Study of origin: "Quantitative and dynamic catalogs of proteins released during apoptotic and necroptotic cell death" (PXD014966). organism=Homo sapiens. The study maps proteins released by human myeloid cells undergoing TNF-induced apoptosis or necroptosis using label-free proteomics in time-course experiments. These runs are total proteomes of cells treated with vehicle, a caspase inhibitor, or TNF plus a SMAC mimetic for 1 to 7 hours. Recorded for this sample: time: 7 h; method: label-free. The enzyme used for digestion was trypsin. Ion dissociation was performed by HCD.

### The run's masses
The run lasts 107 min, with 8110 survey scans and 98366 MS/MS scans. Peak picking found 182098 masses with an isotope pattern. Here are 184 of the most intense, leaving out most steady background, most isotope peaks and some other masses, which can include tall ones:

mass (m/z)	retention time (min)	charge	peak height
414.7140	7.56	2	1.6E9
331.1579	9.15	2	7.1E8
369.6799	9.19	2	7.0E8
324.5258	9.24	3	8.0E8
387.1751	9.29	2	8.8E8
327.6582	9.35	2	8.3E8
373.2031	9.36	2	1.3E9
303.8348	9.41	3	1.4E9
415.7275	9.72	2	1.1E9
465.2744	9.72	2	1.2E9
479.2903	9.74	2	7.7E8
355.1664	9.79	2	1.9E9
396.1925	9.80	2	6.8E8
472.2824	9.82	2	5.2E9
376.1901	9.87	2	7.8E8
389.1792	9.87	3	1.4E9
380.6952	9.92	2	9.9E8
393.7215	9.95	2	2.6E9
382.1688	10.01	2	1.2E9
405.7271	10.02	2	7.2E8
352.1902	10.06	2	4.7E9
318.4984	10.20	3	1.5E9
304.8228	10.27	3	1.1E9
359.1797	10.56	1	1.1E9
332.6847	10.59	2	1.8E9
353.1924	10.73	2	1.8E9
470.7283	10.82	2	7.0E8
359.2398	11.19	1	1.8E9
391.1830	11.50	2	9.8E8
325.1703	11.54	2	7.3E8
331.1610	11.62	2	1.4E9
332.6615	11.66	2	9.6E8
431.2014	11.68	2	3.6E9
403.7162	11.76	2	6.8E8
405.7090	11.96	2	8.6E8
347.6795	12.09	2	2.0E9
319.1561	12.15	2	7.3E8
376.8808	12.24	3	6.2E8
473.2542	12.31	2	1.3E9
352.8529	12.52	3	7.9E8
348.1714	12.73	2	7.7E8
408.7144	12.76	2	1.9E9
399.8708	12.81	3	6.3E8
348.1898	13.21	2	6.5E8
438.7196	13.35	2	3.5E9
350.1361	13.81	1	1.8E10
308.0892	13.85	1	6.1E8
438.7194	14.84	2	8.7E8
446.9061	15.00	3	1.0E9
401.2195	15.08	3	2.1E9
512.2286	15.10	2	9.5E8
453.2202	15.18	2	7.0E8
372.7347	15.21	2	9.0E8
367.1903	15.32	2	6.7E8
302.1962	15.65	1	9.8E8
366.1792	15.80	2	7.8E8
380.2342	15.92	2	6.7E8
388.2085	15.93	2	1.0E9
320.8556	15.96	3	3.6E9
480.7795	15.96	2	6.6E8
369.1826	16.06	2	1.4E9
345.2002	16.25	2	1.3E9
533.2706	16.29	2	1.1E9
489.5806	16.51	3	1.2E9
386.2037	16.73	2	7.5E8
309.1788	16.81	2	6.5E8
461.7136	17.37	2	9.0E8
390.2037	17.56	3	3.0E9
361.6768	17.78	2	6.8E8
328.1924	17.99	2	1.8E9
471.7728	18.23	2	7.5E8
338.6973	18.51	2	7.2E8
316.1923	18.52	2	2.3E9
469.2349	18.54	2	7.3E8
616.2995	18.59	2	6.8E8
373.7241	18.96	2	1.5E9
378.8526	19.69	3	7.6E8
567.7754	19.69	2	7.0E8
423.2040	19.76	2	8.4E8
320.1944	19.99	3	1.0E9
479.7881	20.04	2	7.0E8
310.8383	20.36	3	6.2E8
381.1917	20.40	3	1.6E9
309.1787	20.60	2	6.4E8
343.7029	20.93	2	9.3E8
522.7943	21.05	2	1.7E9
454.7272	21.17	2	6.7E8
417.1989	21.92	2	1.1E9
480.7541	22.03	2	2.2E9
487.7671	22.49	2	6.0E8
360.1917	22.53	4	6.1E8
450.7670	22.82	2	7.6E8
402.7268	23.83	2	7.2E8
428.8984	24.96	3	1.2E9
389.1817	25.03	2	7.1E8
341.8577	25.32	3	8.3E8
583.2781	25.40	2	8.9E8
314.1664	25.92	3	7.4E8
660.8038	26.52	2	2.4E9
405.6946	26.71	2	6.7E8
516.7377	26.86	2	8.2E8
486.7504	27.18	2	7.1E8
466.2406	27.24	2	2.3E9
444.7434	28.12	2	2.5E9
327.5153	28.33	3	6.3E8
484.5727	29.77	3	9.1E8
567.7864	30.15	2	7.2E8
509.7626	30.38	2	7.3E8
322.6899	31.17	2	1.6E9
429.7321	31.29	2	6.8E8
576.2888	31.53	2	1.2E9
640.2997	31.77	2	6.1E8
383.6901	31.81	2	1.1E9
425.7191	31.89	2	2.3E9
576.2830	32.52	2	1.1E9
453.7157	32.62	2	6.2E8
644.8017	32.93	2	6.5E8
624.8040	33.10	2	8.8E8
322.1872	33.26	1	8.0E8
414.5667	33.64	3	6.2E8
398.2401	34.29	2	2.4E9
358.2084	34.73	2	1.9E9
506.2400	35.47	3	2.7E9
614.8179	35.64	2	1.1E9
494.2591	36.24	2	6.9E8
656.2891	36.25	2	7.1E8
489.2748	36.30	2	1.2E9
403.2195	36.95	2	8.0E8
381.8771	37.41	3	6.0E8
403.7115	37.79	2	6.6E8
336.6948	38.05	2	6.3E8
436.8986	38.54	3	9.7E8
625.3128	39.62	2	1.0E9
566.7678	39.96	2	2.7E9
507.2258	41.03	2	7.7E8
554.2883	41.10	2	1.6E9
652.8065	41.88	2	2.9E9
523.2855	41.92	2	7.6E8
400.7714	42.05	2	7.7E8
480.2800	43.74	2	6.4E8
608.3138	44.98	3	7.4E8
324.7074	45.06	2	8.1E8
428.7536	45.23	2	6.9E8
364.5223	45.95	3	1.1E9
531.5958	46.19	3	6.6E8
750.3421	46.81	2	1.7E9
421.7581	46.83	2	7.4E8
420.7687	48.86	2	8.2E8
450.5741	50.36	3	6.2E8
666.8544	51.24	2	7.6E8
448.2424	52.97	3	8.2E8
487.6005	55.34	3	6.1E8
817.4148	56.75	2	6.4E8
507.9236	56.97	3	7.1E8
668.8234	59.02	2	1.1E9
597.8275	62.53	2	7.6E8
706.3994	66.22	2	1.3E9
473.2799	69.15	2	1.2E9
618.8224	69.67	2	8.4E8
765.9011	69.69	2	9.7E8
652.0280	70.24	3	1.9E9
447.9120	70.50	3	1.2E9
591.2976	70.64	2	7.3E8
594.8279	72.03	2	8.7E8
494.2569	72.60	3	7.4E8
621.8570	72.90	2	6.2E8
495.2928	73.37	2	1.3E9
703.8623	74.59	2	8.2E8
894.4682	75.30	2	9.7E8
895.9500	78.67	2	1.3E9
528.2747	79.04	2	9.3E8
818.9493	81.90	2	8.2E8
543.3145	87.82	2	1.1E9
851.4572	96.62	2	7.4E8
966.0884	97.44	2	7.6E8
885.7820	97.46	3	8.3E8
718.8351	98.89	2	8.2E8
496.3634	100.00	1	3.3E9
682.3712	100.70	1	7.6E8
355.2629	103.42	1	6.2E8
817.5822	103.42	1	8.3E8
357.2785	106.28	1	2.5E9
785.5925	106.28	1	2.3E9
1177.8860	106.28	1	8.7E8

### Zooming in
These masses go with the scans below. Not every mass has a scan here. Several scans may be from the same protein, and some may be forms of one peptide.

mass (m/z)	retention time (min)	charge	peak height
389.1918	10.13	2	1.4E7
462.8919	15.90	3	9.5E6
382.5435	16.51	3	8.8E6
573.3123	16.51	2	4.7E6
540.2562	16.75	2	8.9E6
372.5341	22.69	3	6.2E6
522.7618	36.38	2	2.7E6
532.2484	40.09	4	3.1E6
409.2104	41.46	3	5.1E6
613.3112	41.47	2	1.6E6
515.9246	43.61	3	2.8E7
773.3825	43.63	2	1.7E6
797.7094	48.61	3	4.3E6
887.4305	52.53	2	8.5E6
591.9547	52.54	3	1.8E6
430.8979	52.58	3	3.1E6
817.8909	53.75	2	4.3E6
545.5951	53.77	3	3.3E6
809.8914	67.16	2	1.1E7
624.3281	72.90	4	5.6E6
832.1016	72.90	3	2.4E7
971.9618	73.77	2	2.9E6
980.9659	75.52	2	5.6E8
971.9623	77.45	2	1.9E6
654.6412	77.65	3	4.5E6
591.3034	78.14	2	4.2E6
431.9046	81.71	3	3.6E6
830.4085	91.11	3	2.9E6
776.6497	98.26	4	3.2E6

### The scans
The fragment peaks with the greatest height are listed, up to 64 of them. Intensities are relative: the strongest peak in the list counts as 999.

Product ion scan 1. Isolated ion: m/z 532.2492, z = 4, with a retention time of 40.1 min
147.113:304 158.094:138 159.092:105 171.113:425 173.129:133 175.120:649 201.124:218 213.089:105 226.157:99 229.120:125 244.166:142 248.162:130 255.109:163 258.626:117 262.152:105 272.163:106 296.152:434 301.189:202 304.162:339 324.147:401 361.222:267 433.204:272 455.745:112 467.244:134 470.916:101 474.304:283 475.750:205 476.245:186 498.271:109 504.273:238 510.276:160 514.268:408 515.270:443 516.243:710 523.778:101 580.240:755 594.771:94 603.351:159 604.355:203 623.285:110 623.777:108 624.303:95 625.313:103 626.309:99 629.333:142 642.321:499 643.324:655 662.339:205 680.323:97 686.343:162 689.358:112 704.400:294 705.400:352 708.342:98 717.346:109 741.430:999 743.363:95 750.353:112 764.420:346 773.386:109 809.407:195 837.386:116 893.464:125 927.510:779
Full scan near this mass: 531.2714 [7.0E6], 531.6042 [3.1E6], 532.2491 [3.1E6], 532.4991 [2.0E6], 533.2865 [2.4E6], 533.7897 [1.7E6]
Rank 1: AVLDNPHHGFSNSGIM[Oxidation]EER (probable)
Assignments: [(158.094, "y1-NH3"), (171.113, "b2"), (175.120, "y1"), (304.162, "y2"), (433.204, "y3"), (516.243, "y4-CH4SO"), (580.240, "y4"), (750.353, "y6"), (773.386, "y7-CH4SO"), (837.386, "y7")]

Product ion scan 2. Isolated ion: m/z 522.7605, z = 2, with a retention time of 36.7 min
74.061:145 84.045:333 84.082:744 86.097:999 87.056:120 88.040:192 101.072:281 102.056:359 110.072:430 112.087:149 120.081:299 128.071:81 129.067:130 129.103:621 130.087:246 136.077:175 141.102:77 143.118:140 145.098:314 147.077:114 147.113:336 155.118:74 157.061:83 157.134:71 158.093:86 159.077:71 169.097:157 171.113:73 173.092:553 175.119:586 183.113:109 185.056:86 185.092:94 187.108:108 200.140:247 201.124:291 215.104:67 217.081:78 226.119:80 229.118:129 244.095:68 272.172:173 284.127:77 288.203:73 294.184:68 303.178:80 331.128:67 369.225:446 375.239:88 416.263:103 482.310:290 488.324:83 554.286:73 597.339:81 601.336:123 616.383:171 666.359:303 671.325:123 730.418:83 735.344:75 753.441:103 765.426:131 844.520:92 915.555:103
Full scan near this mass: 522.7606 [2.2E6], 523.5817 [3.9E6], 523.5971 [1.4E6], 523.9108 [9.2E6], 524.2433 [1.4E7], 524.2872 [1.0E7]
Rank 1: unidentified

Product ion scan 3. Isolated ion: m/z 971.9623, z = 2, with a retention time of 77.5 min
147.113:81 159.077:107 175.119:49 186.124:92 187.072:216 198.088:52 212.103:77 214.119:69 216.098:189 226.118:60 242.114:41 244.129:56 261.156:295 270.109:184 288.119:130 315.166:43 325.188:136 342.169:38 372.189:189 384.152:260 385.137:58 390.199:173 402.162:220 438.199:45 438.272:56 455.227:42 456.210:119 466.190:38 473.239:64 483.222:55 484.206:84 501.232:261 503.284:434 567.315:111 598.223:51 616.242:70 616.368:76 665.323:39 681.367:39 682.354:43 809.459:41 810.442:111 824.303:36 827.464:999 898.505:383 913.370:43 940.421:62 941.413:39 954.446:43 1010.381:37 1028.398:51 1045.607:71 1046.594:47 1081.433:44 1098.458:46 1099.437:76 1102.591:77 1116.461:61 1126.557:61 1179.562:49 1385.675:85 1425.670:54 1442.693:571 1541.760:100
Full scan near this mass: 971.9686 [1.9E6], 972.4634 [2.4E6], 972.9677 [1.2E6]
Rank 1: DATNVGD[Dehydrated]EGGFAPNILENK (likely); alternatively DATNVGDE[Dehydrated]GGFAPNILENK (unlikely)
The doubt is over which residue is modified.
Assignments for the first candidate: [(147.113, "y1"), (159.077, "a2"), (186.124, "int NV-CO"), (187.072, "b2"), (198.088, "int TN-H2O"), (212.103, "int PN"), (214.119, "int NV"), (216.098, "int TN"), (244.129, "y2-NH3"), (261.156, "y2"), (270.109, "b3-H2O"), (288.119, "b3"), (315.166, "int TNV"), (325.188, "int PNI"), (372.189, "y3-H2O"), (384.152, "b4-H2O"), (385.137, "b4-NH3"), (390.199, "y3"), (402.162, "b4"), (438.272, "int PNIL"), (473.239, "a5"), (483.222, "b5-H2O"), (484.206, "b5-NH3"), (501.232, "b5"), (503.284, "y4"), (567.315, "int PNILE"), (616.368, "y5"), (809.459, "y7-H2O"), (810.442, "y7-NH3"), (824.303, "b9-NH3"), (827.464, "y7"), (898.505, "y8"), (1028.398, "b11-NH3"), (1098.458, "b12-H2O"), (1099.437, "b12-NH3"), (1102.591, "y10"), (1116.461, "b12"), (1385.675, "y13"), (1425.670, "y14-NH3"), (1442.693, "y14"), (1541.760, "y15")]

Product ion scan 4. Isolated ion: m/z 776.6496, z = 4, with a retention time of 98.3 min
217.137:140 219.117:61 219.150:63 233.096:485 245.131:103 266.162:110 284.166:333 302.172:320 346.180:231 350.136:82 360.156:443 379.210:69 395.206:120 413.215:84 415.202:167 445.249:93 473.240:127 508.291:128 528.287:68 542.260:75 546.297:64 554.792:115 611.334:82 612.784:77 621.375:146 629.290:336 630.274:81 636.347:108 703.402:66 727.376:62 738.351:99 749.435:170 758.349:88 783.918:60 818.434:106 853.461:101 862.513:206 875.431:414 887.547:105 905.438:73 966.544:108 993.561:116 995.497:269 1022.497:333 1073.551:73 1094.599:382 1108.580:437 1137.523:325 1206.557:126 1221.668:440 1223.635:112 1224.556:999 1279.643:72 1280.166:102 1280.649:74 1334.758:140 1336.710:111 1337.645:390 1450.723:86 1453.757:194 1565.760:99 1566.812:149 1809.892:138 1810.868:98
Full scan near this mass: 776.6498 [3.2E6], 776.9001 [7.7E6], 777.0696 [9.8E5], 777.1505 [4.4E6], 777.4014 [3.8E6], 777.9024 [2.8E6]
Rank 1: TVTMILSAVHIQPFDIISDFVFSEEHK (confident)
Assignments: [(217.137, "int MI-CO"), (233.096, "int TM"), (245.131, "int MI"), (266.162, "y2-H2O"), (302.172, "b3"), (346.180, "int TMI"), (350.136, "int SDF"), (360.156, "int PFD"), (379.210, "int HIQ"), (395.206, "y3-H2O"), (413.215, "y3"), (415.202, "b4-H2O"), (445.249, "int VTMI"), (473.240, "int PFDI"), (528.287, "b5-H2O"), (542.260, "y4"), (546.297, "b5"), (612.784, "y10^2+"), (629.290, "y5"), (758.349, "y6-H2O"), (818.434, "b15-H2O^2+"), (875.431, "y7"), (905.438, "y15^2+"), (1022.497, "y8"), (1137.523, "y9"), (1206.557, "y10-H2O"), (1224.556, "y10"), (1279.643, "y22^2+"), (1337.645, "y11"), (1450.723, "y12"), (1565.760, "y13"), (1809.892, "y15")]

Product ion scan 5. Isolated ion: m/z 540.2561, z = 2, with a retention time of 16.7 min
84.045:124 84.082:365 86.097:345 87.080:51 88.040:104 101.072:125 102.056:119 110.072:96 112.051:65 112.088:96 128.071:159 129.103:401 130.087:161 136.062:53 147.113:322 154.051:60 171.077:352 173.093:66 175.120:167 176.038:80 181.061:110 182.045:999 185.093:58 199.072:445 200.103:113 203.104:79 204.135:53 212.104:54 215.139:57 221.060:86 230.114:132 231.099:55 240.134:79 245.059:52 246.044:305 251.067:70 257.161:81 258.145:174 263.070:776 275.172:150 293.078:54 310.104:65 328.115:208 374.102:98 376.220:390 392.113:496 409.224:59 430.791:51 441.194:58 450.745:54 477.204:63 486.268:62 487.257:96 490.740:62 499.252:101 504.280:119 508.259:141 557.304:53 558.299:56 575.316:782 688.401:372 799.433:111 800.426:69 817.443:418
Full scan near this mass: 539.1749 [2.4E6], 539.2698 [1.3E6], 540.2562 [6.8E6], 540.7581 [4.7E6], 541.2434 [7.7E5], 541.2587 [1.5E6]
Rank 1: DM[Oxidation]EIAQTQK (confident)
Assignments: [(84.045, "Imm-E-H2O"), (84.082, "Imm-K-NH3"), (86.097, "Imm-L/I"), (88.040, "a1"), (101.072, "Imm-Q"), (102.056, "Imm-E"), (129.103, "y1-H2O"), (130.087, "y1-NH3"), (147.113, "y1"), (199.072, "b2-CH4SO"), (200.103, "int AQ"), (212.104, "int QT-H2O"), (230.114, "int QT"), (245.059, "b2-H2O"), (257.161, "y2-H2O"), (258.145, "y2-NH3"), (263.070, "b2"), (275.172, "y2"), (328.115, "b3-CH4SO"), (374.102, "b3-H2O"), (376.220, "y3"), (392.113, "b3"), (409.224, "y7^2+"), (486.268, "y4-H2O"), (487.257, "y4-NH3"), (504.280, "y4"), (508.259, "precursor-CH4SO^2+"), (557.304, "y5-H2O"), (575.316, "y5"), (688.401, "y6"), (799.433, "y7-H2O"), (817.443, "y7")]

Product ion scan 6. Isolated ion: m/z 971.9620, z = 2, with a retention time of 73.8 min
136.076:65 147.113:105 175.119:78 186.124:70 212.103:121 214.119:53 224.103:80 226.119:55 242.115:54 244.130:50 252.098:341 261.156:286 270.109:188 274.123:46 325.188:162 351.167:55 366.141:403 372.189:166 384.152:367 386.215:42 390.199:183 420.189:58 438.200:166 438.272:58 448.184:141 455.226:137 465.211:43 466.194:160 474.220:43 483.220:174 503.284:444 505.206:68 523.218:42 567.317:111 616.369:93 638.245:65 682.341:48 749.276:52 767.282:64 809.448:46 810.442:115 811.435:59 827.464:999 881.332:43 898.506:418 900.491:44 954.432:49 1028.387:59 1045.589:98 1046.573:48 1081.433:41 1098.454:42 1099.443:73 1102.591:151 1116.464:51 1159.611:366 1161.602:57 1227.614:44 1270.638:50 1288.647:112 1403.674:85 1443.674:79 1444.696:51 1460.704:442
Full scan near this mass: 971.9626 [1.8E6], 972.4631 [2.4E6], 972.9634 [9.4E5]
Rank 1: D[Dehydrated]ATNVGDEGGFAPNILENK (likely); alternatively DAT[Dehydrated]NVGDEGGFAPNILENK (unlikely)
The doubt is over which residue is modified.
Assignments for the first candidate: [(147.113, "y1"), (186.124, "int NV-CO"), (212.103, "int PN"), (214.119, "int NV"), (242.115, "a3"), (244.130, "y2-NH3"), (252.098, "b3-H2O"), (261.156, "y2"), (270.109, "b3"), (325.188, "int PNI"), (366.141, "b4-H2O"), (372.189, "y3-H2O"), (384.152, "b4"), (390.199, "y3"), (438.272, "int PNIL"), (455.226, "a5"), (465.211, "b5-H2O"), (466.194, "b5-NH3"), (483.220, "b5"), (503.284, "y4"), (523.218, "b6-NH3"), (567.317, "int PNILE"), (616.369, "y5"), (638.245, "b7-NH3"), (767.282, "b8-NH3"), (809.448, "y7-H2O"), (810.442, "y7-NH3"), (827.464, "y7"), (881.332, "b10-NH3"), (898.506, "y8"), (1028.387, "b11-NH3"), (1098.454, "b12-H2O"), (1099.443, "b12-NH3"), (1102.591, "y10"), (1116.464, "b12"), (1159.611, "y11"), (1270.638, "y12-H2O"), (1288.647, "y12"), (1403.674, "y13"), (1443.674, "y14-NH3"), (1460.704, "y14")]

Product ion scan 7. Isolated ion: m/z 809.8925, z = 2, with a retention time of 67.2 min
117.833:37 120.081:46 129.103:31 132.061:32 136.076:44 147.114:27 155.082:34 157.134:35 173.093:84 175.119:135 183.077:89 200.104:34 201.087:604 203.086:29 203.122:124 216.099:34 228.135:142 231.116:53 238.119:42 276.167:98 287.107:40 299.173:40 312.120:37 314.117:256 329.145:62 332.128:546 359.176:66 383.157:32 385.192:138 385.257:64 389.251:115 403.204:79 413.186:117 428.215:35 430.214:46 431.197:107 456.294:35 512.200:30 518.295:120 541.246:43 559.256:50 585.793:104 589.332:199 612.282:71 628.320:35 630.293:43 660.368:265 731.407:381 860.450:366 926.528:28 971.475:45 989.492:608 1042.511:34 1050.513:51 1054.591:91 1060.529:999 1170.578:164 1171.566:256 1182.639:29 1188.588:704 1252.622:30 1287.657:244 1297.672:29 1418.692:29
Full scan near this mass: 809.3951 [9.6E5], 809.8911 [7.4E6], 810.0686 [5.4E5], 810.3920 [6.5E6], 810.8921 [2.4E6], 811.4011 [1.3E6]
Rank 1: EAMVQAEEAAAEITR (confident)
Assignments: [(173.093, "a2"), (175.119, "y1"), (183.077, "b2-H2O"), (200.104, "int QA"), (201.087, "b2"), (203.086, "int AM"), (203.122, "int MV-CO"), (228.135, "int VQ"), (231.116, "int MV"), (276.167, "y2"), (299.173, "int VQA"), (314.117, "b3-H2O"), (329.145, "int QAE"), (332.128, "b3"), (359.176, "int MVQ"), (389.251, "y3"), (403.204, "a4"), (413.186, "b4-H2O"), (428.215, "int VQAE"), (430.214, "int AMVQ"), (431.197, "b4"), (518.295, "y4"), (541.246, "b5-H2O"), (559.256, "b5"), (585.793, "y11-H2O^2+"), (589.332, "y5"), (612.282, "b6-H2O"), (630.293, "b6"), (660.368, "y6"), (731.407, "y7"), (860.450, "y8"), (971.475, "y9-H2O"), (989.492, "y9"), (1042.511, "y10-H2O"), (1060.529, "y10"), (1170.578, "y11-H2O"), (1171.566, "y11-NH3"), (1188.588, "y11"), (1287.657, "y12"), (1418.692, "y13")]

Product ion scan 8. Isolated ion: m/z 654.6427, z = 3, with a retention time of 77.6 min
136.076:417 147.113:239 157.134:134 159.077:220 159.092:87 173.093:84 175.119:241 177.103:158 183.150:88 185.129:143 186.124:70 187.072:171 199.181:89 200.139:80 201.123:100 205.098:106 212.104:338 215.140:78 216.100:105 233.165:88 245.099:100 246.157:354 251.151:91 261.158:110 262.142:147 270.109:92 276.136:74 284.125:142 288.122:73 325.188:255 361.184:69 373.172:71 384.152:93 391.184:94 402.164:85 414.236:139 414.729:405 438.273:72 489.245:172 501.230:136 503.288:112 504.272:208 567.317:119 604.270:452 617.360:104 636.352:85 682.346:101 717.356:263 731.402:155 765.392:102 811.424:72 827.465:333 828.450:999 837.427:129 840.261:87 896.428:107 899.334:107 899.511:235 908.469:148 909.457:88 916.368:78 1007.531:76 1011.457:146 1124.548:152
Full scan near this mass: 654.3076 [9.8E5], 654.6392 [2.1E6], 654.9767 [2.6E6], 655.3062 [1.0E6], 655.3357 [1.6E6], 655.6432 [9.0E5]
Rank 1: DATNVGDEGGFAPNILEN[Deamidated]K (confident)
Assignments: [(147.113, "y1"), (159.077, "a2"), (187.072, "b2"), (262.142, "y2"), (270.109, "b3-H2O"), (276.136, "int GFA"), (288.122, "b3"), (325.188, "int PNI"), (373.172, "y3-H2O"), (384.152, "b4-H2O"), (391.184, "y3"), (402.164, "b4"), (414.729, "y7^2+"), (438.273, "int PNIL"), (501.230, "b5"), (504.272, "y4"), (567.317, "int PNILE"), (617.360, "y5"), (682.346, "int PNILEN[Deamidated]"), (731.402, "y6"), (811.424, "y7-NH3"), (828.450, "y7"), (899.334, "b10-NH3"), (916.368, "b10")]

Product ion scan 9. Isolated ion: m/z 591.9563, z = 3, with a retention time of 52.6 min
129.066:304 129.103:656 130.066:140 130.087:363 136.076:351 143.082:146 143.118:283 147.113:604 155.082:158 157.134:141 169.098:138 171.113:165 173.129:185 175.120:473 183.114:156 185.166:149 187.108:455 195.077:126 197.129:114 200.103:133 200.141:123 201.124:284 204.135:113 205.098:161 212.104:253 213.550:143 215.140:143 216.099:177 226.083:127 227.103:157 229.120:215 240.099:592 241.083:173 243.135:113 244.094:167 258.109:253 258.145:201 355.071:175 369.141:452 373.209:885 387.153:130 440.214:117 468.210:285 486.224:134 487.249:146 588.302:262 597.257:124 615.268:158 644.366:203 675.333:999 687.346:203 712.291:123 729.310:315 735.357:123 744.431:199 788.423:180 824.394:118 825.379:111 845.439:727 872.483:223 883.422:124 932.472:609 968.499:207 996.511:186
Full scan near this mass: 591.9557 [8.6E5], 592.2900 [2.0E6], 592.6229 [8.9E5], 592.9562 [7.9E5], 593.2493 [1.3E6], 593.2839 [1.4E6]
Rank 1: EQEVENLSGLSTNPEK (confident)
Assignments: [(129.103, "y1-H2O"), (130.087, "y1-NH3"), (143.118, "int GL-CO"), (147.113, "y1"), (171.113, "int GL"), (173.129, "int LS-CO"), (183.114, "int LS-H2O"), (187.108, "y3^2+"), (201.124, "int LS"), (212.104, "int NP"), (216.099, "int TN"), (226.083, "int EN-H2O"), (227.103, "int PE"), (229.120, "int EV"), (240.099, "b2-H2O"), (241.083, "b2-NH3"), (244.094, "int EN"), (258.109, "b2"), (258.145, "y2-H2O"), (369.141, "b3-H2O"), (373.209, "y3"), (387.153, "b3"), (468.210, "b4-H2O"), (486.224, "b4"), (487.249, "y4"), (588.302, "y5"), (597.257, "b5-H2O"), (615.268, "b5"), (675.333, "y6"), (729.310, "b6"), (788.423, "y7"), (845.439, "y8"), (932.472, "y9")]

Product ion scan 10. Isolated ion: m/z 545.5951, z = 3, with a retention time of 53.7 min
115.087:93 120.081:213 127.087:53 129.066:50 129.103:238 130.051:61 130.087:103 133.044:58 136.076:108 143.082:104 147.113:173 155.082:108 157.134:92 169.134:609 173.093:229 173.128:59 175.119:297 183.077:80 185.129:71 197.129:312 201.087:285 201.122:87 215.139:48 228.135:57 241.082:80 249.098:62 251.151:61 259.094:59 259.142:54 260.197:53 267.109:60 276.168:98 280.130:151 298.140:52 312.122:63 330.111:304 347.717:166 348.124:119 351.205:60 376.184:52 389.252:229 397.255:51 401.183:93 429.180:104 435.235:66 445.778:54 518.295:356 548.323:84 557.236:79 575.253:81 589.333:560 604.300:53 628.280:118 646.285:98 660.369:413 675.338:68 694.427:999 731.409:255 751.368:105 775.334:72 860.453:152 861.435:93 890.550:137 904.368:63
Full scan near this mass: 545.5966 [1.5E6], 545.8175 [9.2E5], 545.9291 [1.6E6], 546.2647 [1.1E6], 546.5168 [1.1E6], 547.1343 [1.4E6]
Compared with scan 7, the neutral mass is about 15.99 Da heavier. Recurring here: that scan's y1, y2, y3, y4, y5, y6, y7 and y8. Moved by the same mass: that scan's b3 to 348.124, b5 to 575.253, b6 to 646.285.
Rank 1: EAM[Oxidation]VQAEEAAAEITR (confident)
Assignments: [(115.087, "int AA-CO"), (143.082, "int AA"), (173.093, "a2"), (175.119, "y1"), (183.077, "b2-H2O"), (197.129, "int IT-H2O"), (201.087, "b2"), (215.139, "int IT"), (228.135, "int VQ"), (241.082, "int EE-H2O"), (259.094, "int EE"), (259.142, "y2-NH3"), (276.168, "y2"), (330.111, "b3-H2O"), (348.124, "b3"), (389.252, "y3"), (429.180, "b4-H2O"), (518.295, "y4"), (557.236, "b5-H2O"), (575.253, "b5"), (589.333, "y5"), (628.280, "b6-H2O"), (646.285, "b6"), (660.369, "y6"), (731.409, "y7"), (775.334, "b7"), (860.453, "y8"), (904.368, "b8")]
Probably co-isolated: EAPVPSLHLK (2+, m/z 545.82): y1 147.113, y2 260.197, b3 298.140, y3 397.255, y6 694.427, y8 890.550

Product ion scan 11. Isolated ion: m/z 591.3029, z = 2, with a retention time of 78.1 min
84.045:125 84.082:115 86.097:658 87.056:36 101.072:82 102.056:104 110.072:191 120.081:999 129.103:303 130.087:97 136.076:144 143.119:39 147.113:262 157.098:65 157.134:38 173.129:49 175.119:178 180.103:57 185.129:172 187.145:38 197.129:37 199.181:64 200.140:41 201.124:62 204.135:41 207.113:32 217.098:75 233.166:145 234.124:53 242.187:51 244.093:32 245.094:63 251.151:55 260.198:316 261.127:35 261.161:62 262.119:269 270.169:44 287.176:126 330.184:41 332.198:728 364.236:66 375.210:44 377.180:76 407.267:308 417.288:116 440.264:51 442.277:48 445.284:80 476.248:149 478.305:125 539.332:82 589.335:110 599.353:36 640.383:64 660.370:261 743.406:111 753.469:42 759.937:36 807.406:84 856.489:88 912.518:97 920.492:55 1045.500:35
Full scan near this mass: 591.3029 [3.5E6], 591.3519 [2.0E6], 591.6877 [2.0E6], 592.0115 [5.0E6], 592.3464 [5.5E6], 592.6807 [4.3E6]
Rank 1: FNLM[Oxidation]AIVSDR (confident)
Assignments: [(86.097, "Imm-L/I"), (87.056, "Imm-N"), (120.081, "Imm-F"), (175.119, "y1"), (234.124, "a2"), (245.094, "b2-NH3"), (262.119, "b2"), (377.180, "y3"), (476.248, "y4"), (589.335, "y5"), (660.370, "y6"), (743.406, "y7-CH4SO"), (807.406, "y7"), (856.489, "y8-CH4SO"), (920.492, "y8")]

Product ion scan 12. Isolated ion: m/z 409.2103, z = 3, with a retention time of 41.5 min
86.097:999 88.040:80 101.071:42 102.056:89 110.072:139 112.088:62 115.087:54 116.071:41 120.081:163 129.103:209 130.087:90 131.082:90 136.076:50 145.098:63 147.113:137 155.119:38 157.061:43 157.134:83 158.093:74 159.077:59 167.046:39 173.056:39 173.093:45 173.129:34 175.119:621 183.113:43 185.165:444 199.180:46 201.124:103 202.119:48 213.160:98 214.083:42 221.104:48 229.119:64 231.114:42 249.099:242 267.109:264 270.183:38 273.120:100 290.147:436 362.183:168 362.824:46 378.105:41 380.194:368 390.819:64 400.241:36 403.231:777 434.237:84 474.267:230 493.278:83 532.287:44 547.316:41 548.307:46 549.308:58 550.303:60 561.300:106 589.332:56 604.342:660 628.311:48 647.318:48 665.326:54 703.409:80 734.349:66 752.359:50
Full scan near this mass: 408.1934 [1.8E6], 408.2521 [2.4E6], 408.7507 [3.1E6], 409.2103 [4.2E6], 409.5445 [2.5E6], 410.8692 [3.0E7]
Rank 1: EHLLGDSAIDR (confident)
Assignments: [(86.097, "Imm-L/I"), (88.040, "Imm-D"), (102.056, "a1"), (110.072, "Imm-H"), (112.088, "Imm-R-NH3"), (131.082, "int SA-CO"), (158.093, "y1-NH3"), (159.077, "int SA"), (173.056, "int GD"), (175.119, "y1"), (201.124, "int ID-CO"), (202.119, "y3^2+"), (229.119, "int ID"), (249.099, "b2-H2O"), (267.109, "b2"), (273.120, "y2-NH3"), (290.147, "y2"), (362.183, "b3-H2O"), (380.194, "b3"), (403.231, "y3"), (474.267, "y4"), (493.278, "b4"), (532.287, "b5-H2O"), (550.303, "b5"), (561.300, "y5"), (647.318, "b6-H2O"), (665.326, "b6"), (734.349, "b7-H2O"), (752.359, "b7")]

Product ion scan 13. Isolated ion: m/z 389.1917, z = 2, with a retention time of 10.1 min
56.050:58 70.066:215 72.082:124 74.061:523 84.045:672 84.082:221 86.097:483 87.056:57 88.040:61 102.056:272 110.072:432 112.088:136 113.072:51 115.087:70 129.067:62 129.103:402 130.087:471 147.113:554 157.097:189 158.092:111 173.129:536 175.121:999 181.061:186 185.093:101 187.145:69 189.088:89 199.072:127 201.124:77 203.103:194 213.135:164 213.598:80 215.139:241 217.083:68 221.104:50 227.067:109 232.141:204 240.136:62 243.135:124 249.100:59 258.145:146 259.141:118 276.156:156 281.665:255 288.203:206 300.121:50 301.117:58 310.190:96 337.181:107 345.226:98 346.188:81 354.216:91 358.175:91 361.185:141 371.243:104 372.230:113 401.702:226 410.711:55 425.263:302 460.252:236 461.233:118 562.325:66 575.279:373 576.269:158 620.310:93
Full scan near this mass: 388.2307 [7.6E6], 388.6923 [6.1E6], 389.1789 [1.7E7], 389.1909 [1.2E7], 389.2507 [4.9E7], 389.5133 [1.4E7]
Rank 1: TTDVEGR (confident)
Assignments: [(72.082, "Imm-V"), (74.061, "a1"), (84.045, "Imm-E-H2O"), (88.040, "Imm-D"), (102.056, "Imm-E"), (112.088, "Imm-R-NH3"), (158.092, "y1-NH3"), (175.121, "y1"), (185.093, "b2-H2O"), (203.103, "b2"), (232.141, "y2"), (300.121, "b3-H2O"), (361.185, "y3"), (460.252, "y4"), (575.279, "y5")]

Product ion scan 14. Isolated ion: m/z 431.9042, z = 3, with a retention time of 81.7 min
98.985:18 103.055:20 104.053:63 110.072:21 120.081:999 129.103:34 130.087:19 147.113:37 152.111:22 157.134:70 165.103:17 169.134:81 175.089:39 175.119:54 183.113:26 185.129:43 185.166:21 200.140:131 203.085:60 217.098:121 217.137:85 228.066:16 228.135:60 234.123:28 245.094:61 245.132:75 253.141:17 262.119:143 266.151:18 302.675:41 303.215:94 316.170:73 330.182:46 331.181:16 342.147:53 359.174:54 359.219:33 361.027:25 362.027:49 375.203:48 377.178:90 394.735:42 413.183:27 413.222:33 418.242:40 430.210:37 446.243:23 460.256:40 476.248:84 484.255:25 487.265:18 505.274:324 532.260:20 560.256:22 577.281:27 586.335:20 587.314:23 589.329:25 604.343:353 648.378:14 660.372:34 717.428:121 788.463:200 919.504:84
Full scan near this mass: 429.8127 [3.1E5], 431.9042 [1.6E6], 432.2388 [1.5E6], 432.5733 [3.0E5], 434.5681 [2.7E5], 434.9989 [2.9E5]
Rank 1: FNLMAIVSDRK (confident)
Assignments: [(104.053, "Imm-M"), (120.081, "Imm-F"), (129.103, "y1-H2O"), (130.087, "y1-NH3"), (147.113, "y1"), (152.111, "y2^2+"), (157.134, "int AI-CO"), (175.089, "int MA-CO"), (185.129, "int AI"), (200.140, "int NL-CO"), (203.085, "int MA"), (217.137, "int LM-CO"), (228.135, "int NL"), (234.123, "a2"), (245.094, "b2-NH3"), (245.132, "int LM"), (253.141, "y4^2+"), (262.119, "b2"), (302.675, "y5^2+"), (303.215, "y2"), (316.170, "int LMA"), (359.174, "int NLM"), (359.219, "y6^2+"), (375.203, "b3"), (394.735, "y7^2+"), (418.242, "y3"), (430.210, "int NLMA"), (460.256, "y8^2+"), (487.265, "y4-H2O"), (505.274, "y4"), (560.256, "b5-NH3"), (577.281, "b5"), (586.335, "y5-H2O"), (587.314, "y5-NH3"), (604.343, "y5"), (717.428, "y6"), (788.463, "y7"), (919.504, "y8")]

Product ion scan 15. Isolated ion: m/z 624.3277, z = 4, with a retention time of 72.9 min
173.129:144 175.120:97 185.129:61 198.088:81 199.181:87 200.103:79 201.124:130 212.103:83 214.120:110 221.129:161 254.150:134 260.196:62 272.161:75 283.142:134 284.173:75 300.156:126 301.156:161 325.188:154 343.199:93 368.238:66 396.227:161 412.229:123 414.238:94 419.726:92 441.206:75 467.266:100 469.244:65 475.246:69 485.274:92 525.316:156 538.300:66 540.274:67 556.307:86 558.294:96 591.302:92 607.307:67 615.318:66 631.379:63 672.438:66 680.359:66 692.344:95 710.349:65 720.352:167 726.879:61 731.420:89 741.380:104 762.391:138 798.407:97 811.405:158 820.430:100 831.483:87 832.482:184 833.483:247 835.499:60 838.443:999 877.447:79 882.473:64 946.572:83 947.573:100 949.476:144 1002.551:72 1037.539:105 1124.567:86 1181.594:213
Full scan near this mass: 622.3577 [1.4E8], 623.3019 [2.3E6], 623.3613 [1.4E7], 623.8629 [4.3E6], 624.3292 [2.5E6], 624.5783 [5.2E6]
Rank 1: AAASLAAVSGTAAASLGSAQPTDLGAHK (confident)
Assignments: [(173.129, "int SL-CO"), (185.129, "int LA"), (200.103, "int AQ"), (201.124, "int SL"), (214.120, "b3"), (254.150, "int ASL-H2O"), (272.161, "int ASL"), (283.142, "b4-H2O"), (284.173, "y2"), (301.156, "b4"), (343.199, "int AASL"), (396.227, "b5-H2O"), (412.229, "y4"), (414.238, "b5"), (419.726, "y8^2+"), (467.266, "b6-H2O"), (475.246, "y9-NH3^2+"), (485.274, "b6"), (525.316, "y5"), (538.300, "b7-H2O"), (556.307, "b7"), (591.302, "y12^2+"), (726.879, "y15^2+"), (762.391, "y16^2+"), (820.430, "y8-H2O"), (838.443, "y8"), (882.473, "b11-H2O"), (949.476, "y9-NH3"), (1037.539, "y10"), (1124.567, "y11"), (1181.594, "y12")]

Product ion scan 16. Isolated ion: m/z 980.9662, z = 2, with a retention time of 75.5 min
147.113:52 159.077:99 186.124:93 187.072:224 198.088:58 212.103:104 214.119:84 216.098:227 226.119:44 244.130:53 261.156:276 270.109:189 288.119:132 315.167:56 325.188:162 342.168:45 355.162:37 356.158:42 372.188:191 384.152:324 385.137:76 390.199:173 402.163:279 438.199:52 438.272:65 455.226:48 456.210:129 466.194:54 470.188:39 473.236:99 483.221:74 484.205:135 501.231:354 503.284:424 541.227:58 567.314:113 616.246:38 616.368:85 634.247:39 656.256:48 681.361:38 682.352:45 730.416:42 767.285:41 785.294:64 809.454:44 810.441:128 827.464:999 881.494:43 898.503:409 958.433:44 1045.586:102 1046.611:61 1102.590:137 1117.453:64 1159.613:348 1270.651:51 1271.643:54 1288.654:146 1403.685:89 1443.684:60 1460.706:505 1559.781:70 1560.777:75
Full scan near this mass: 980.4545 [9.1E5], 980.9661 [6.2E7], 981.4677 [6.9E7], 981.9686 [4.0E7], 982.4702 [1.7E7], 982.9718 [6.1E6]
Compared with scan 8, this peptide measures about 0.99 Da lighter. Recurring here: scan 8's b2, b3, b4, b5 and y1. Shifted by that mass: scan 8's y2 to 261.156, y3 to 390.199, y4 to 503.284, y5 to 616.368, y6 to 730.416.
Rank 1: DATNVGDEGGFAPNILENK (confident)
Assignments: [(147.113, "y1"), (159.077, "a2"), (186.124, "int NV-CO"), (187.072, "b2"), (198.088, "int TN-H2O"), (212.103, "int PN"), (214.119, "int NV"), (216.098, "int TN"), (244.130, "y2-NH3"), (261.156, "y2"), (270.109, "b3-H2O"), (288.119, "b3"), (315.167, "int TNV"), (325.188, "int PNI"), (372.188, "y3-H2O"), (384.152, "b4-H2O"), (385.137, "b4-NH3"), (390.199, "y3"), (402.163, "b4"), (438.272, "int PNIL"), (473.236, "a5"), (483.221, "b5-H2O"), (484.205, "b5-NH3"), (501.231, "b5"), (503.284, "y4"), (541.227, "b6-NH3"), (567.314, "int PNILE"), (616.368, "y5"), (656.256, "b7-NH3"), (681.361, "int PNILEN"), (730.416, "y6"), (785.294, "b8-NH3"), (809.454, "y7-H2O"), (810.441, "y7-NH3"), (827.464, "y7"), (898.503, "y8"), (1102.590, "y10"), (1117.453, "b12-NH3"), (1159.613, "y11"), (1270.651, "y12-H2O"), (1288.654, "y12"), (1403.685, "y13"), (1443.684, "y14-NH3"), (1460.706, "y14"), (1559.781, "y15"), (1560.777, "y15 isotope")]

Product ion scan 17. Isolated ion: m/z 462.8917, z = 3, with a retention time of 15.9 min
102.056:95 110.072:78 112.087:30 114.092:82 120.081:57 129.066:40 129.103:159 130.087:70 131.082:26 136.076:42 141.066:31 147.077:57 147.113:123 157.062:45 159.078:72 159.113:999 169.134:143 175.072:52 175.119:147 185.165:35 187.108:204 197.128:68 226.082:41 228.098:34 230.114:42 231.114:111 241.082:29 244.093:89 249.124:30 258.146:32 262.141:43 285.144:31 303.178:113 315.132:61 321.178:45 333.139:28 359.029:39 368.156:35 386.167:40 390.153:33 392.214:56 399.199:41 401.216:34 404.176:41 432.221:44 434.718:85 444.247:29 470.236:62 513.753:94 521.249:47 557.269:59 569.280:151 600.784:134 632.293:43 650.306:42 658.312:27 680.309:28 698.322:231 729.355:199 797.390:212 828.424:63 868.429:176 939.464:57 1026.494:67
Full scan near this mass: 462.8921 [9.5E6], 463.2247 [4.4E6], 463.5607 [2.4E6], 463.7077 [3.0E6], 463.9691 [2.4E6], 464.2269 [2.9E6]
Rank 1: SVSSSAAVEHEQR (confident)
Assignments: [(102.056, "Imm-E"), (110.072, "Imm-H"), (112.087, "Imm-R-NH3"), (131.082, "int SA-CO"), (141.066, "int SA-H2O"), (147.077, "int SS-CO"), (157.062, "int SS-H2O"), (159.078, "int SA"), (159.113, "a2"), (175.072, "int SS"), (175.119, "y1"), (187.108, "b2"), (230.114, "int SAA"), (285.144, "y4^2+"), (303.178, "y2"), (333.139, "int SSSA"), (399.199, "y6^2+"), (432.221, "y3"), (434.718, "y7^2+"), (470.236, "y8^2+"), (513.753, "y9^2+"), (557.269, "y10^2+"), (569.280, "y4"), (600.784, "y11^2+"), (680.309, "y5-H2O"), (698.322, "y5"), (797.390, "y6"), (868.429, "y7"), (939.464, "y8"), (1026.494, "y9")]

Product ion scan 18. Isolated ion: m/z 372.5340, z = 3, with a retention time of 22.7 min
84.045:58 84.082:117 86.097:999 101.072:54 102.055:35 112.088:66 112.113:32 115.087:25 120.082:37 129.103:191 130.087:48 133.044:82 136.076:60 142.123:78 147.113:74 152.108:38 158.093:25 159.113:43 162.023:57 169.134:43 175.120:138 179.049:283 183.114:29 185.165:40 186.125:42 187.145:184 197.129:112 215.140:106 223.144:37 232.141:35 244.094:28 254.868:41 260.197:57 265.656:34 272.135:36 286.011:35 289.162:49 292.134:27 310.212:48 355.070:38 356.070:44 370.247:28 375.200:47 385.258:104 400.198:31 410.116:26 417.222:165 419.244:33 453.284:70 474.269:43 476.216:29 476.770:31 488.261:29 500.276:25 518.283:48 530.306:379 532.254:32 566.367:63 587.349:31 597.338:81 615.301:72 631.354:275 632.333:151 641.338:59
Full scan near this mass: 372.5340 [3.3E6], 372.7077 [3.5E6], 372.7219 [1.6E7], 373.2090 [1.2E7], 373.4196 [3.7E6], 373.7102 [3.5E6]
Rank 1: VSM[Oxidation]GKPDPLR (probable)
Assignments: [(84.082, "Imm-K-NH3"), (86.097, "Imm-L/I"), (112.088, "Imm-R-NH3"), (158.093, "y1-NH3"), (159.113, "a2"), (175.120, "y1"), (385.258, "y3"), (500.276, "y4"), (597.338, "y5")]

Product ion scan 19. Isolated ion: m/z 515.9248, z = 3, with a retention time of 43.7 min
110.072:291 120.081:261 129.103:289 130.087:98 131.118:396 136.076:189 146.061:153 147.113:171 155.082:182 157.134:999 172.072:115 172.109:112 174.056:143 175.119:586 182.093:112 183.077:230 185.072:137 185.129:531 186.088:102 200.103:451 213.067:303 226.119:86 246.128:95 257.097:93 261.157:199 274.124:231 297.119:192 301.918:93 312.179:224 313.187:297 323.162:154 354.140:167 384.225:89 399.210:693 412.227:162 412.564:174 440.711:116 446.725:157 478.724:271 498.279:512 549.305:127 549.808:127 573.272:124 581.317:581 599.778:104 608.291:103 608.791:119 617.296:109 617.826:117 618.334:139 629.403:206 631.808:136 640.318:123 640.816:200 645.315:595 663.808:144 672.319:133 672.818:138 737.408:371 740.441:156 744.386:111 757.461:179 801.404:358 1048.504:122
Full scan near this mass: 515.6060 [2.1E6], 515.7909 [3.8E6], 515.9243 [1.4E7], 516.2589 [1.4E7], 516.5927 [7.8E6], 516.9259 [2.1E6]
Rank 1: LAQANGW[Trp->Kynurenin]GVM[Oxidation]VSHR (probable)
Assignments: [(110.072, "Imm-H"), (157.134, "a2"), (172.072, "int NG"), (172.109, "int AQ-CO"), (175.119, "y1"), (185.129, "b2"), (186.088, "int AN"), (200.103, "int AQ"), (312.179, "y2"), (313.187, "b3"), (323.162, "y5^2+"), (384.225, "b4"), (399.210, "y3"), (498.279, "y4"), (581.317, "y5-CH4SO"), (608.291, "y11-H2O^2+"), (608.791, "y11-H2O^2+ isotope"), (617.296, "y11^2+"), (645.315, "y5"), (672.319, "y12-H2O^2+"), (672.818, "y12-NH3^2+"), (737.408, "y7-CH4SO"), (744.386, "y6"), (801.404, "y7")]

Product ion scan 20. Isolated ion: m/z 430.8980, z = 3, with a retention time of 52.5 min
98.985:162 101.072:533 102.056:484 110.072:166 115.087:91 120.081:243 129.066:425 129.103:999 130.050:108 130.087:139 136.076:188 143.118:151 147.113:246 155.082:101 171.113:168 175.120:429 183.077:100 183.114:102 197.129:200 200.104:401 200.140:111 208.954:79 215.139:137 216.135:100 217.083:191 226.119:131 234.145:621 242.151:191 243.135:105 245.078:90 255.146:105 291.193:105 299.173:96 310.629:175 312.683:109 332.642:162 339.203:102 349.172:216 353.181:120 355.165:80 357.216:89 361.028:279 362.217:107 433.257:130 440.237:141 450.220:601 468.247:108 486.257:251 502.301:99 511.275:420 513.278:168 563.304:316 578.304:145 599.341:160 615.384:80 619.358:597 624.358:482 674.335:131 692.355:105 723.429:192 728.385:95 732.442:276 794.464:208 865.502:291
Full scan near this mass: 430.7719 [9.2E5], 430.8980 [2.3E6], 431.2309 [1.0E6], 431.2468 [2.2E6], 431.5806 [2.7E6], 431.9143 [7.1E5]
Rank 1: DKLELEITDSK (confident)
Assignments: [(102.056, "Imm-E"), (129.103, "y1-H2O"), (130.087, "y1-NH3"), (147.113, "y1"), (216.135, "a2"), (226.119, "b2-H2O"), (234.145, "y2"), (339.203, "b3-H2O"), (349.172, "y3"), (357.216, "b3"), (450.220, "y4"), (468.247, "b4-H2O"), (486.257, "b4"), (563.304, "y5"), (599.341, "b5"), (674.335, "y6-H2O"), (728.385, "b6")]

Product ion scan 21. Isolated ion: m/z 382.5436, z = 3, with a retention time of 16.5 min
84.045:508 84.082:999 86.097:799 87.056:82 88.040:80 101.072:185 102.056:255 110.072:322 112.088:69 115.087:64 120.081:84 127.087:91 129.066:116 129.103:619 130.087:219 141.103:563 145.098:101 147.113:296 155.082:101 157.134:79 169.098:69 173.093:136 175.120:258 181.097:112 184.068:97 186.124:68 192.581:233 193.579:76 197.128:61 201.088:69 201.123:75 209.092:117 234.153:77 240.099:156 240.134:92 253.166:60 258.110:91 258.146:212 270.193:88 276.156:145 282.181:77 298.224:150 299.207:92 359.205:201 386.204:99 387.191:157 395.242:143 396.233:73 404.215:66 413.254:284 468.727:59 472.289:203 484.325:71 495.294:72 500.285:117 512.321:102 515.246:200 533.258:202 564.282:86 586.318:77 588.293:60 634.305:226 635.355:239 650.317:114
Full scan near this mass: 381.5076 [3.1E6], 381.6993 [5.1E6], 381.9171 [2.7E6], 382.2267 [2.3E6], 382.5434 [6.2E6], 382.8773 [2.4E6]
Rank 1: [Carbamidomethyl]-KLNVTEQEK (probable)
Assignments: [(84.045, "Imm-E-H2O"), (84.082, "Imm-K-NH3"), (86.097, "Imm-L/I"), (87.056, "Imm-N"), (101.072, "Imm-Q"), (102.056, "Imm-E"), (129.103, "y1-H2O"), (130.087, "y1-NH3"), (141.103, "b2-H2O^2+"), (147.113, "y1"), (186.124, "b1"), (258.146, "y2-H2O"), (276.156, "y2"), (282.181, "b2-NH3"), (299.207, "b2"), (386.204, "y3-H2O"), (387.191, "y3-NH3"), (395.242, "b3-H2O"), (404.215, "y3"), (413.254, "b3"), (484.325, "a4"), (495.294, "b4-NH3"), (512.321, "b4"), (515.246, "y4-H2O"), (533.258, "y4"), (634.305, "y5")]

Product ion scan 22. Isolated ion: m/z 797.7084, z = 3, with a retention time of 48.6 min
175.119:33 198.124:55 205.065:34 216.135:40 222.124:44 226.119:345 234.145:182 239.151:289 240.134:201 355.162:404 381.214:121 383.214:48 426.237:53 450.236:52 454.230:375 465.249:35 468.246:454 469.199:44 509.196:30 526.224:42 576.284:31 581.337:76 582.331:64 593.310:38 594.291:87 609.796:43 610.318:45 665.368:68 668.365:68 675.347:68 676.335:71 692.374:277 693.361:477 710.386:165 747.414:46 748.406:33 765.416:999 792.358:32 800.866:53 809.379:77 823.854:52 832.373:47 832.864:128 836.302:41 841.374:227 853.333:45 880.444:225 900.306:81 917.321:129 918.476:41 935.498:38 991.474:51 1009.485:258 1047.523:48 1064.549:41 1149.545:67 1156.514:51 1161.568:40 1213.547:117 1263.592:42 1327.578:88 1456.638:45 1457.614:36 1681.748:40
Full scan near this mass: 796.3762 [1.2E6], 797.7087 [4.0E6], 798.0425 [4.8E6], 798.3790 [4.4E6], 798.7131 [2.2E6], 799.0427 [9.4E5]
Rank 1: QKPQEVPQENGM[Oxidation]EDPSISFSK (confident)
Assignments: [(198.124, "int PQ-CO"), (205.065, "int GM[Oxidation]"), (216.135, "y2-H2O"), (226.119, "int PQ"), (234.145, "y2"), (239.151, "b2-H2O"), (240.134, "b2-NH3"), (355.162, "int PQE"), (381.214, "y3"), (383.214, "y7^2+"), (450.236, "y4-H2O"), (454.230, "int PQEV"), (465.249, "b4-NH3"), (468.246, "y4"), (526.224, "int PQENG"), (581.337, "y5"), (593.310, "b5-H2O"), (594.291, "b5-NH3"), (609.796, "b11-NH3^2+"), (668.365, "y6"), (692.374, "b6-H2O"), (693.361, "b6-NH3"), (710.386, "b6"), (747.414, "y7-H2O"), (765.416, "y7"), (809.379, "y15-CH4SO^2+"), (832.373, "y15-H2O^2+"), (832.864, "y15-NH3^2+"), (841.374, "y15^2+"), (880.444, "y8"), (918.476, "b8-NH3"), (935.498, "b8"), (991.474, "y9-H2O"), (1009.485, "y9"), (1047.523, "b9-NH3"), (1064.549, "b9"), (1149.545, "y11-CH4SO"), (1156.514, "y10"), (1161.568, "b10-NH3"), (1213.547, "y11"), (1263.592, "y12-CH4SO"), (1327.578, "y12"), (1456.638, "y13"), (1681.748, "y15")]

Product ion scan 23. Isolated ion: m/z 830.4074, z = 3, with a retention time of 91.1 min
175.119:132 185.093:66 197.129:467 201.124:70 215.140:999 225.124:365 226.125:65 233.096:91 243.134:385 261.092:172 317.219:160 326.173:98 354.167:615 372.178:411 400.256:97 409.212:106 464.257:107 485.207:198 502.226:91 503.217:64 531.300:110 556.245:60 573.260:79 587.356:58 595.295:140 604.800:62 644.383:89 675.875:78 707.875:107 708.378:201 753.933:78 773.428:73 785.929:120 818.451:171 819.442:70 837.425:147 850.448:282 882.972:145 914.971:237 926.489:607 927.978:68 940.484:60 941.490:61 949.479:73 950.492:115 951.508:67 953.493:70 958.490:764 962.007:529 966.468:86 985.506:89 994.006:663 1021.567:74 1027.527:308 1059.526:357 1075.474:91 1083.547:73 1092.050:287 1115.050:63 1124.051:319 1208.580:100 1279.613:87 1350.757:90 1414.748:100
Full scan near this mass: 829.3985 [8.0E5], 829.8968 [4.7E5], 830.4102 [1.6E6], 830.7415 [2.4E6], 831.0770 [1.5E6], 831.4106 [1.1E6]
Rank 1: EIEMASEERPPAQALEIMM[Oxidation]GLK (probable); alternatively EIEMASEERPPAQALEIM[Oxidation]MGLK (unlikely)
The doubt is over which residue is modified.
Assignments for the first candidate: [(215.140, "a2"), (225.124, "b2-H2O"), (233.096, "int EM-CO"), (243.134, "b2"), (261.092, "int EM"), (317.219, "y3"), (354.167, "b3-H2O"), (372.178, "b3"), (400.256, "y4-CH4SO"), (464.257, "y4"), (485.207, "b4-H2O"), (502.226, "int SEER"), (503.217, "b4"), (531.300, "y5-CH4SO"), (556.245, "b5-H2O"), (595.295, "y5"), (644.383, "y6-CH4SO"), (675.875, "y13-CH4SO^2+"), (707.875, "y13^2+"), (708.378, "y6"), (753.933, "y14-CH4SO^2+"), (773.428, "y7-CH4SO"), (785.929, "y14^2+"), (818.451, "y15-CH4SO^2+"), (837.425, "y7"), (850.448, "y15^2+"), (882.972, "y16-CH4SO^2+"), (914.971, "y16^2+"), (926.489, "y17-CH4SO^2+"), (949.479, "y17-H2O^2+"), (958.490, "y17^2+"), (962.007, "y18-CH4SO^2+"), (994.006, "y18^2+"), (1027.527, "y19-CH4SO^2+"), (1059.526, "y19^2+"), (1075.474, "b9"), (1092.050, "y20-CH4SO^2+"), (1115.050, "y20-H2O^2+"), (1124.051, "y20^2+"), (1350.757, "y13-CH4SO"), (1414.748, "y13")]

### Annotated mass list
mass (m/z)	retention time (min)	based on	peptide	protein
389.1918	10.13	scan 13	TTDVEGR	USO1
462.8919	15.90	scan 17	SVSSSAAVEHEQR	IRF2BP2
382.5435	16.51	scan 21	[Carbamidomethyl]-KLNVTEQEK	ENO1
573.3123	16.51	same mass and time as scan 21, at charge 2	[Carbamidomethyl]-KLNVTEQEK	ENO1
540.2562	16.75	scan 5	DM[Oxidation]EIAQTQK	MAP4
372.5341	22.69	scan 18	VSM[Oxidation]GKPDPLR	RNASEH2C
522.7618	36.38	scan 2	unknown	-
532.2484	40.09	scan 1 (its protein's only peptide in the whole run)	AVLDNPHHGFSNSGIM[Oxidation]EER	TOR2A (rests on one peptide)
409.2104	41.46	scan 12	EHLLGDSAIDR	SETD3
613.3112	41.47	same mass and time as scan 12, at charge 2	EHLLGDSAIDR	SETD3
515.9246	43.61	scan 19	LAQANGW[Trp->Kynurenin]GVM[Oxidation]VSHR	ENO1
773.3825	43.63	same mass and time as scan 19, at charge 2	LAQANGW[Trp->Kynurenin]GVM[Oxidation]VSHR	ENO1
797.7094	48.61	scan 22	QKPQEVPQENGM[Oxidation]EDPSISFSK	NOP56
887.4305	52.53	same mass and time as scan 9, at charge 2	EQEVENLSGLSTNPEK	LAMP5
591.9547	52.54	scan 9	EQEVENLSGLSTNPEK	LAMP5
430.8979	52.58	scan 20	DKLELEITDSK	USO1
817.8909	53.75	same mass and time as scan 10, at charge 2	EAM[Oxidation]VQAEEAAAEITR	NOP56
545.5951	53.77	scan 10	EAM[Oxidation]VQAEEAAAEITR	NOP56
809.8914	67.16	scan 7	EAMVQAEEAAAEITR	NOP56
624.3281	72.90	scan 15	AAASLAAVSGTAAASLGSAQPTDLGAHK	IRF2BP2
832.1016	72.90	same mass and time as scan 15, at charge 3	AAASLAAVSGTAAASLGSAQPTDLGAHK	IRF2BP2
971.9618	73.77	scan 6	D[Dehydrated]ATNVGDEGGFAPNILENK (site uncertain)	ENO1
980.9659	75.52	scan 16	DATNVGDEGGFAPNILENK	ENO1
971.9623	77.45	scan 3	DATNVGD[Dehydrated]EGGFAPNILENK (site uncertain)	ENO1
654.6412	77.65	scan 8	DATNVGDEGGFAPNILEN[Deamidated]K	ENO1
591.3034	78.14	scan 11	FNLM[Oxidation]AIVSDR	UCHL5
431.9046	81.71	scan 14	FNLMAIVSDRK	UCHL5
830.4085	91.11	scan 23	EIEMASEERPPAQALEIMM[Oxidation]GLK (site uncertain)	MAP4
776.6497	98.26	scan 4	TVTMILSAVHIQPFDIISDFVFSEEHK	LAMP5

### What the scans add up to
- Scans 3, 6, 8, 16, 19 and 21: 3 peptides of Alpha-enolase (ENO1, P06733). These scans cover residues 81-89, 203-221 and 359-372 of its 434 residues.
- Scans 4 and 9: 2 peptides of Lysosome-associated membrane glycoprotein 5 (LAMP5, Q9UJQ1). These scans cover residues 30-45 and 198-224 of its 280 residues.
- Scans 5 and 23: 2 peptides of Microtubule-associated protein 4 (MAP4, P27816). These scans cover residues 225-246 and 591-599 of its 1152 residues.
- Scans 7, 10 and 22: 2 peptides of Nucleolar protein 56 (NOP56, O00567). These scans cover residues 423-437 and 485-505 of its 594 residues.
- Scans 11 and 14: 2 peptides of Ubiquitin carboxyl-terminal hydrolase isozyme L5 (UCHL5, Q9Y5K5). These scans cover residues 218-228 of its 329 residues.
- Scans 13 and 20: 2 peptides of General vesicular transport factor p115 (USO1, O60763). These scans cover residues 843-849 and 893-903 of its 962 residues.
- Scans 15 and 17: 2 peptides of Interferon regulatory factor 2-binding protein 2 (IRF2BP2, Q7Z5L9). These scans cover residues 209-236 and 240-252 of its 587 residues.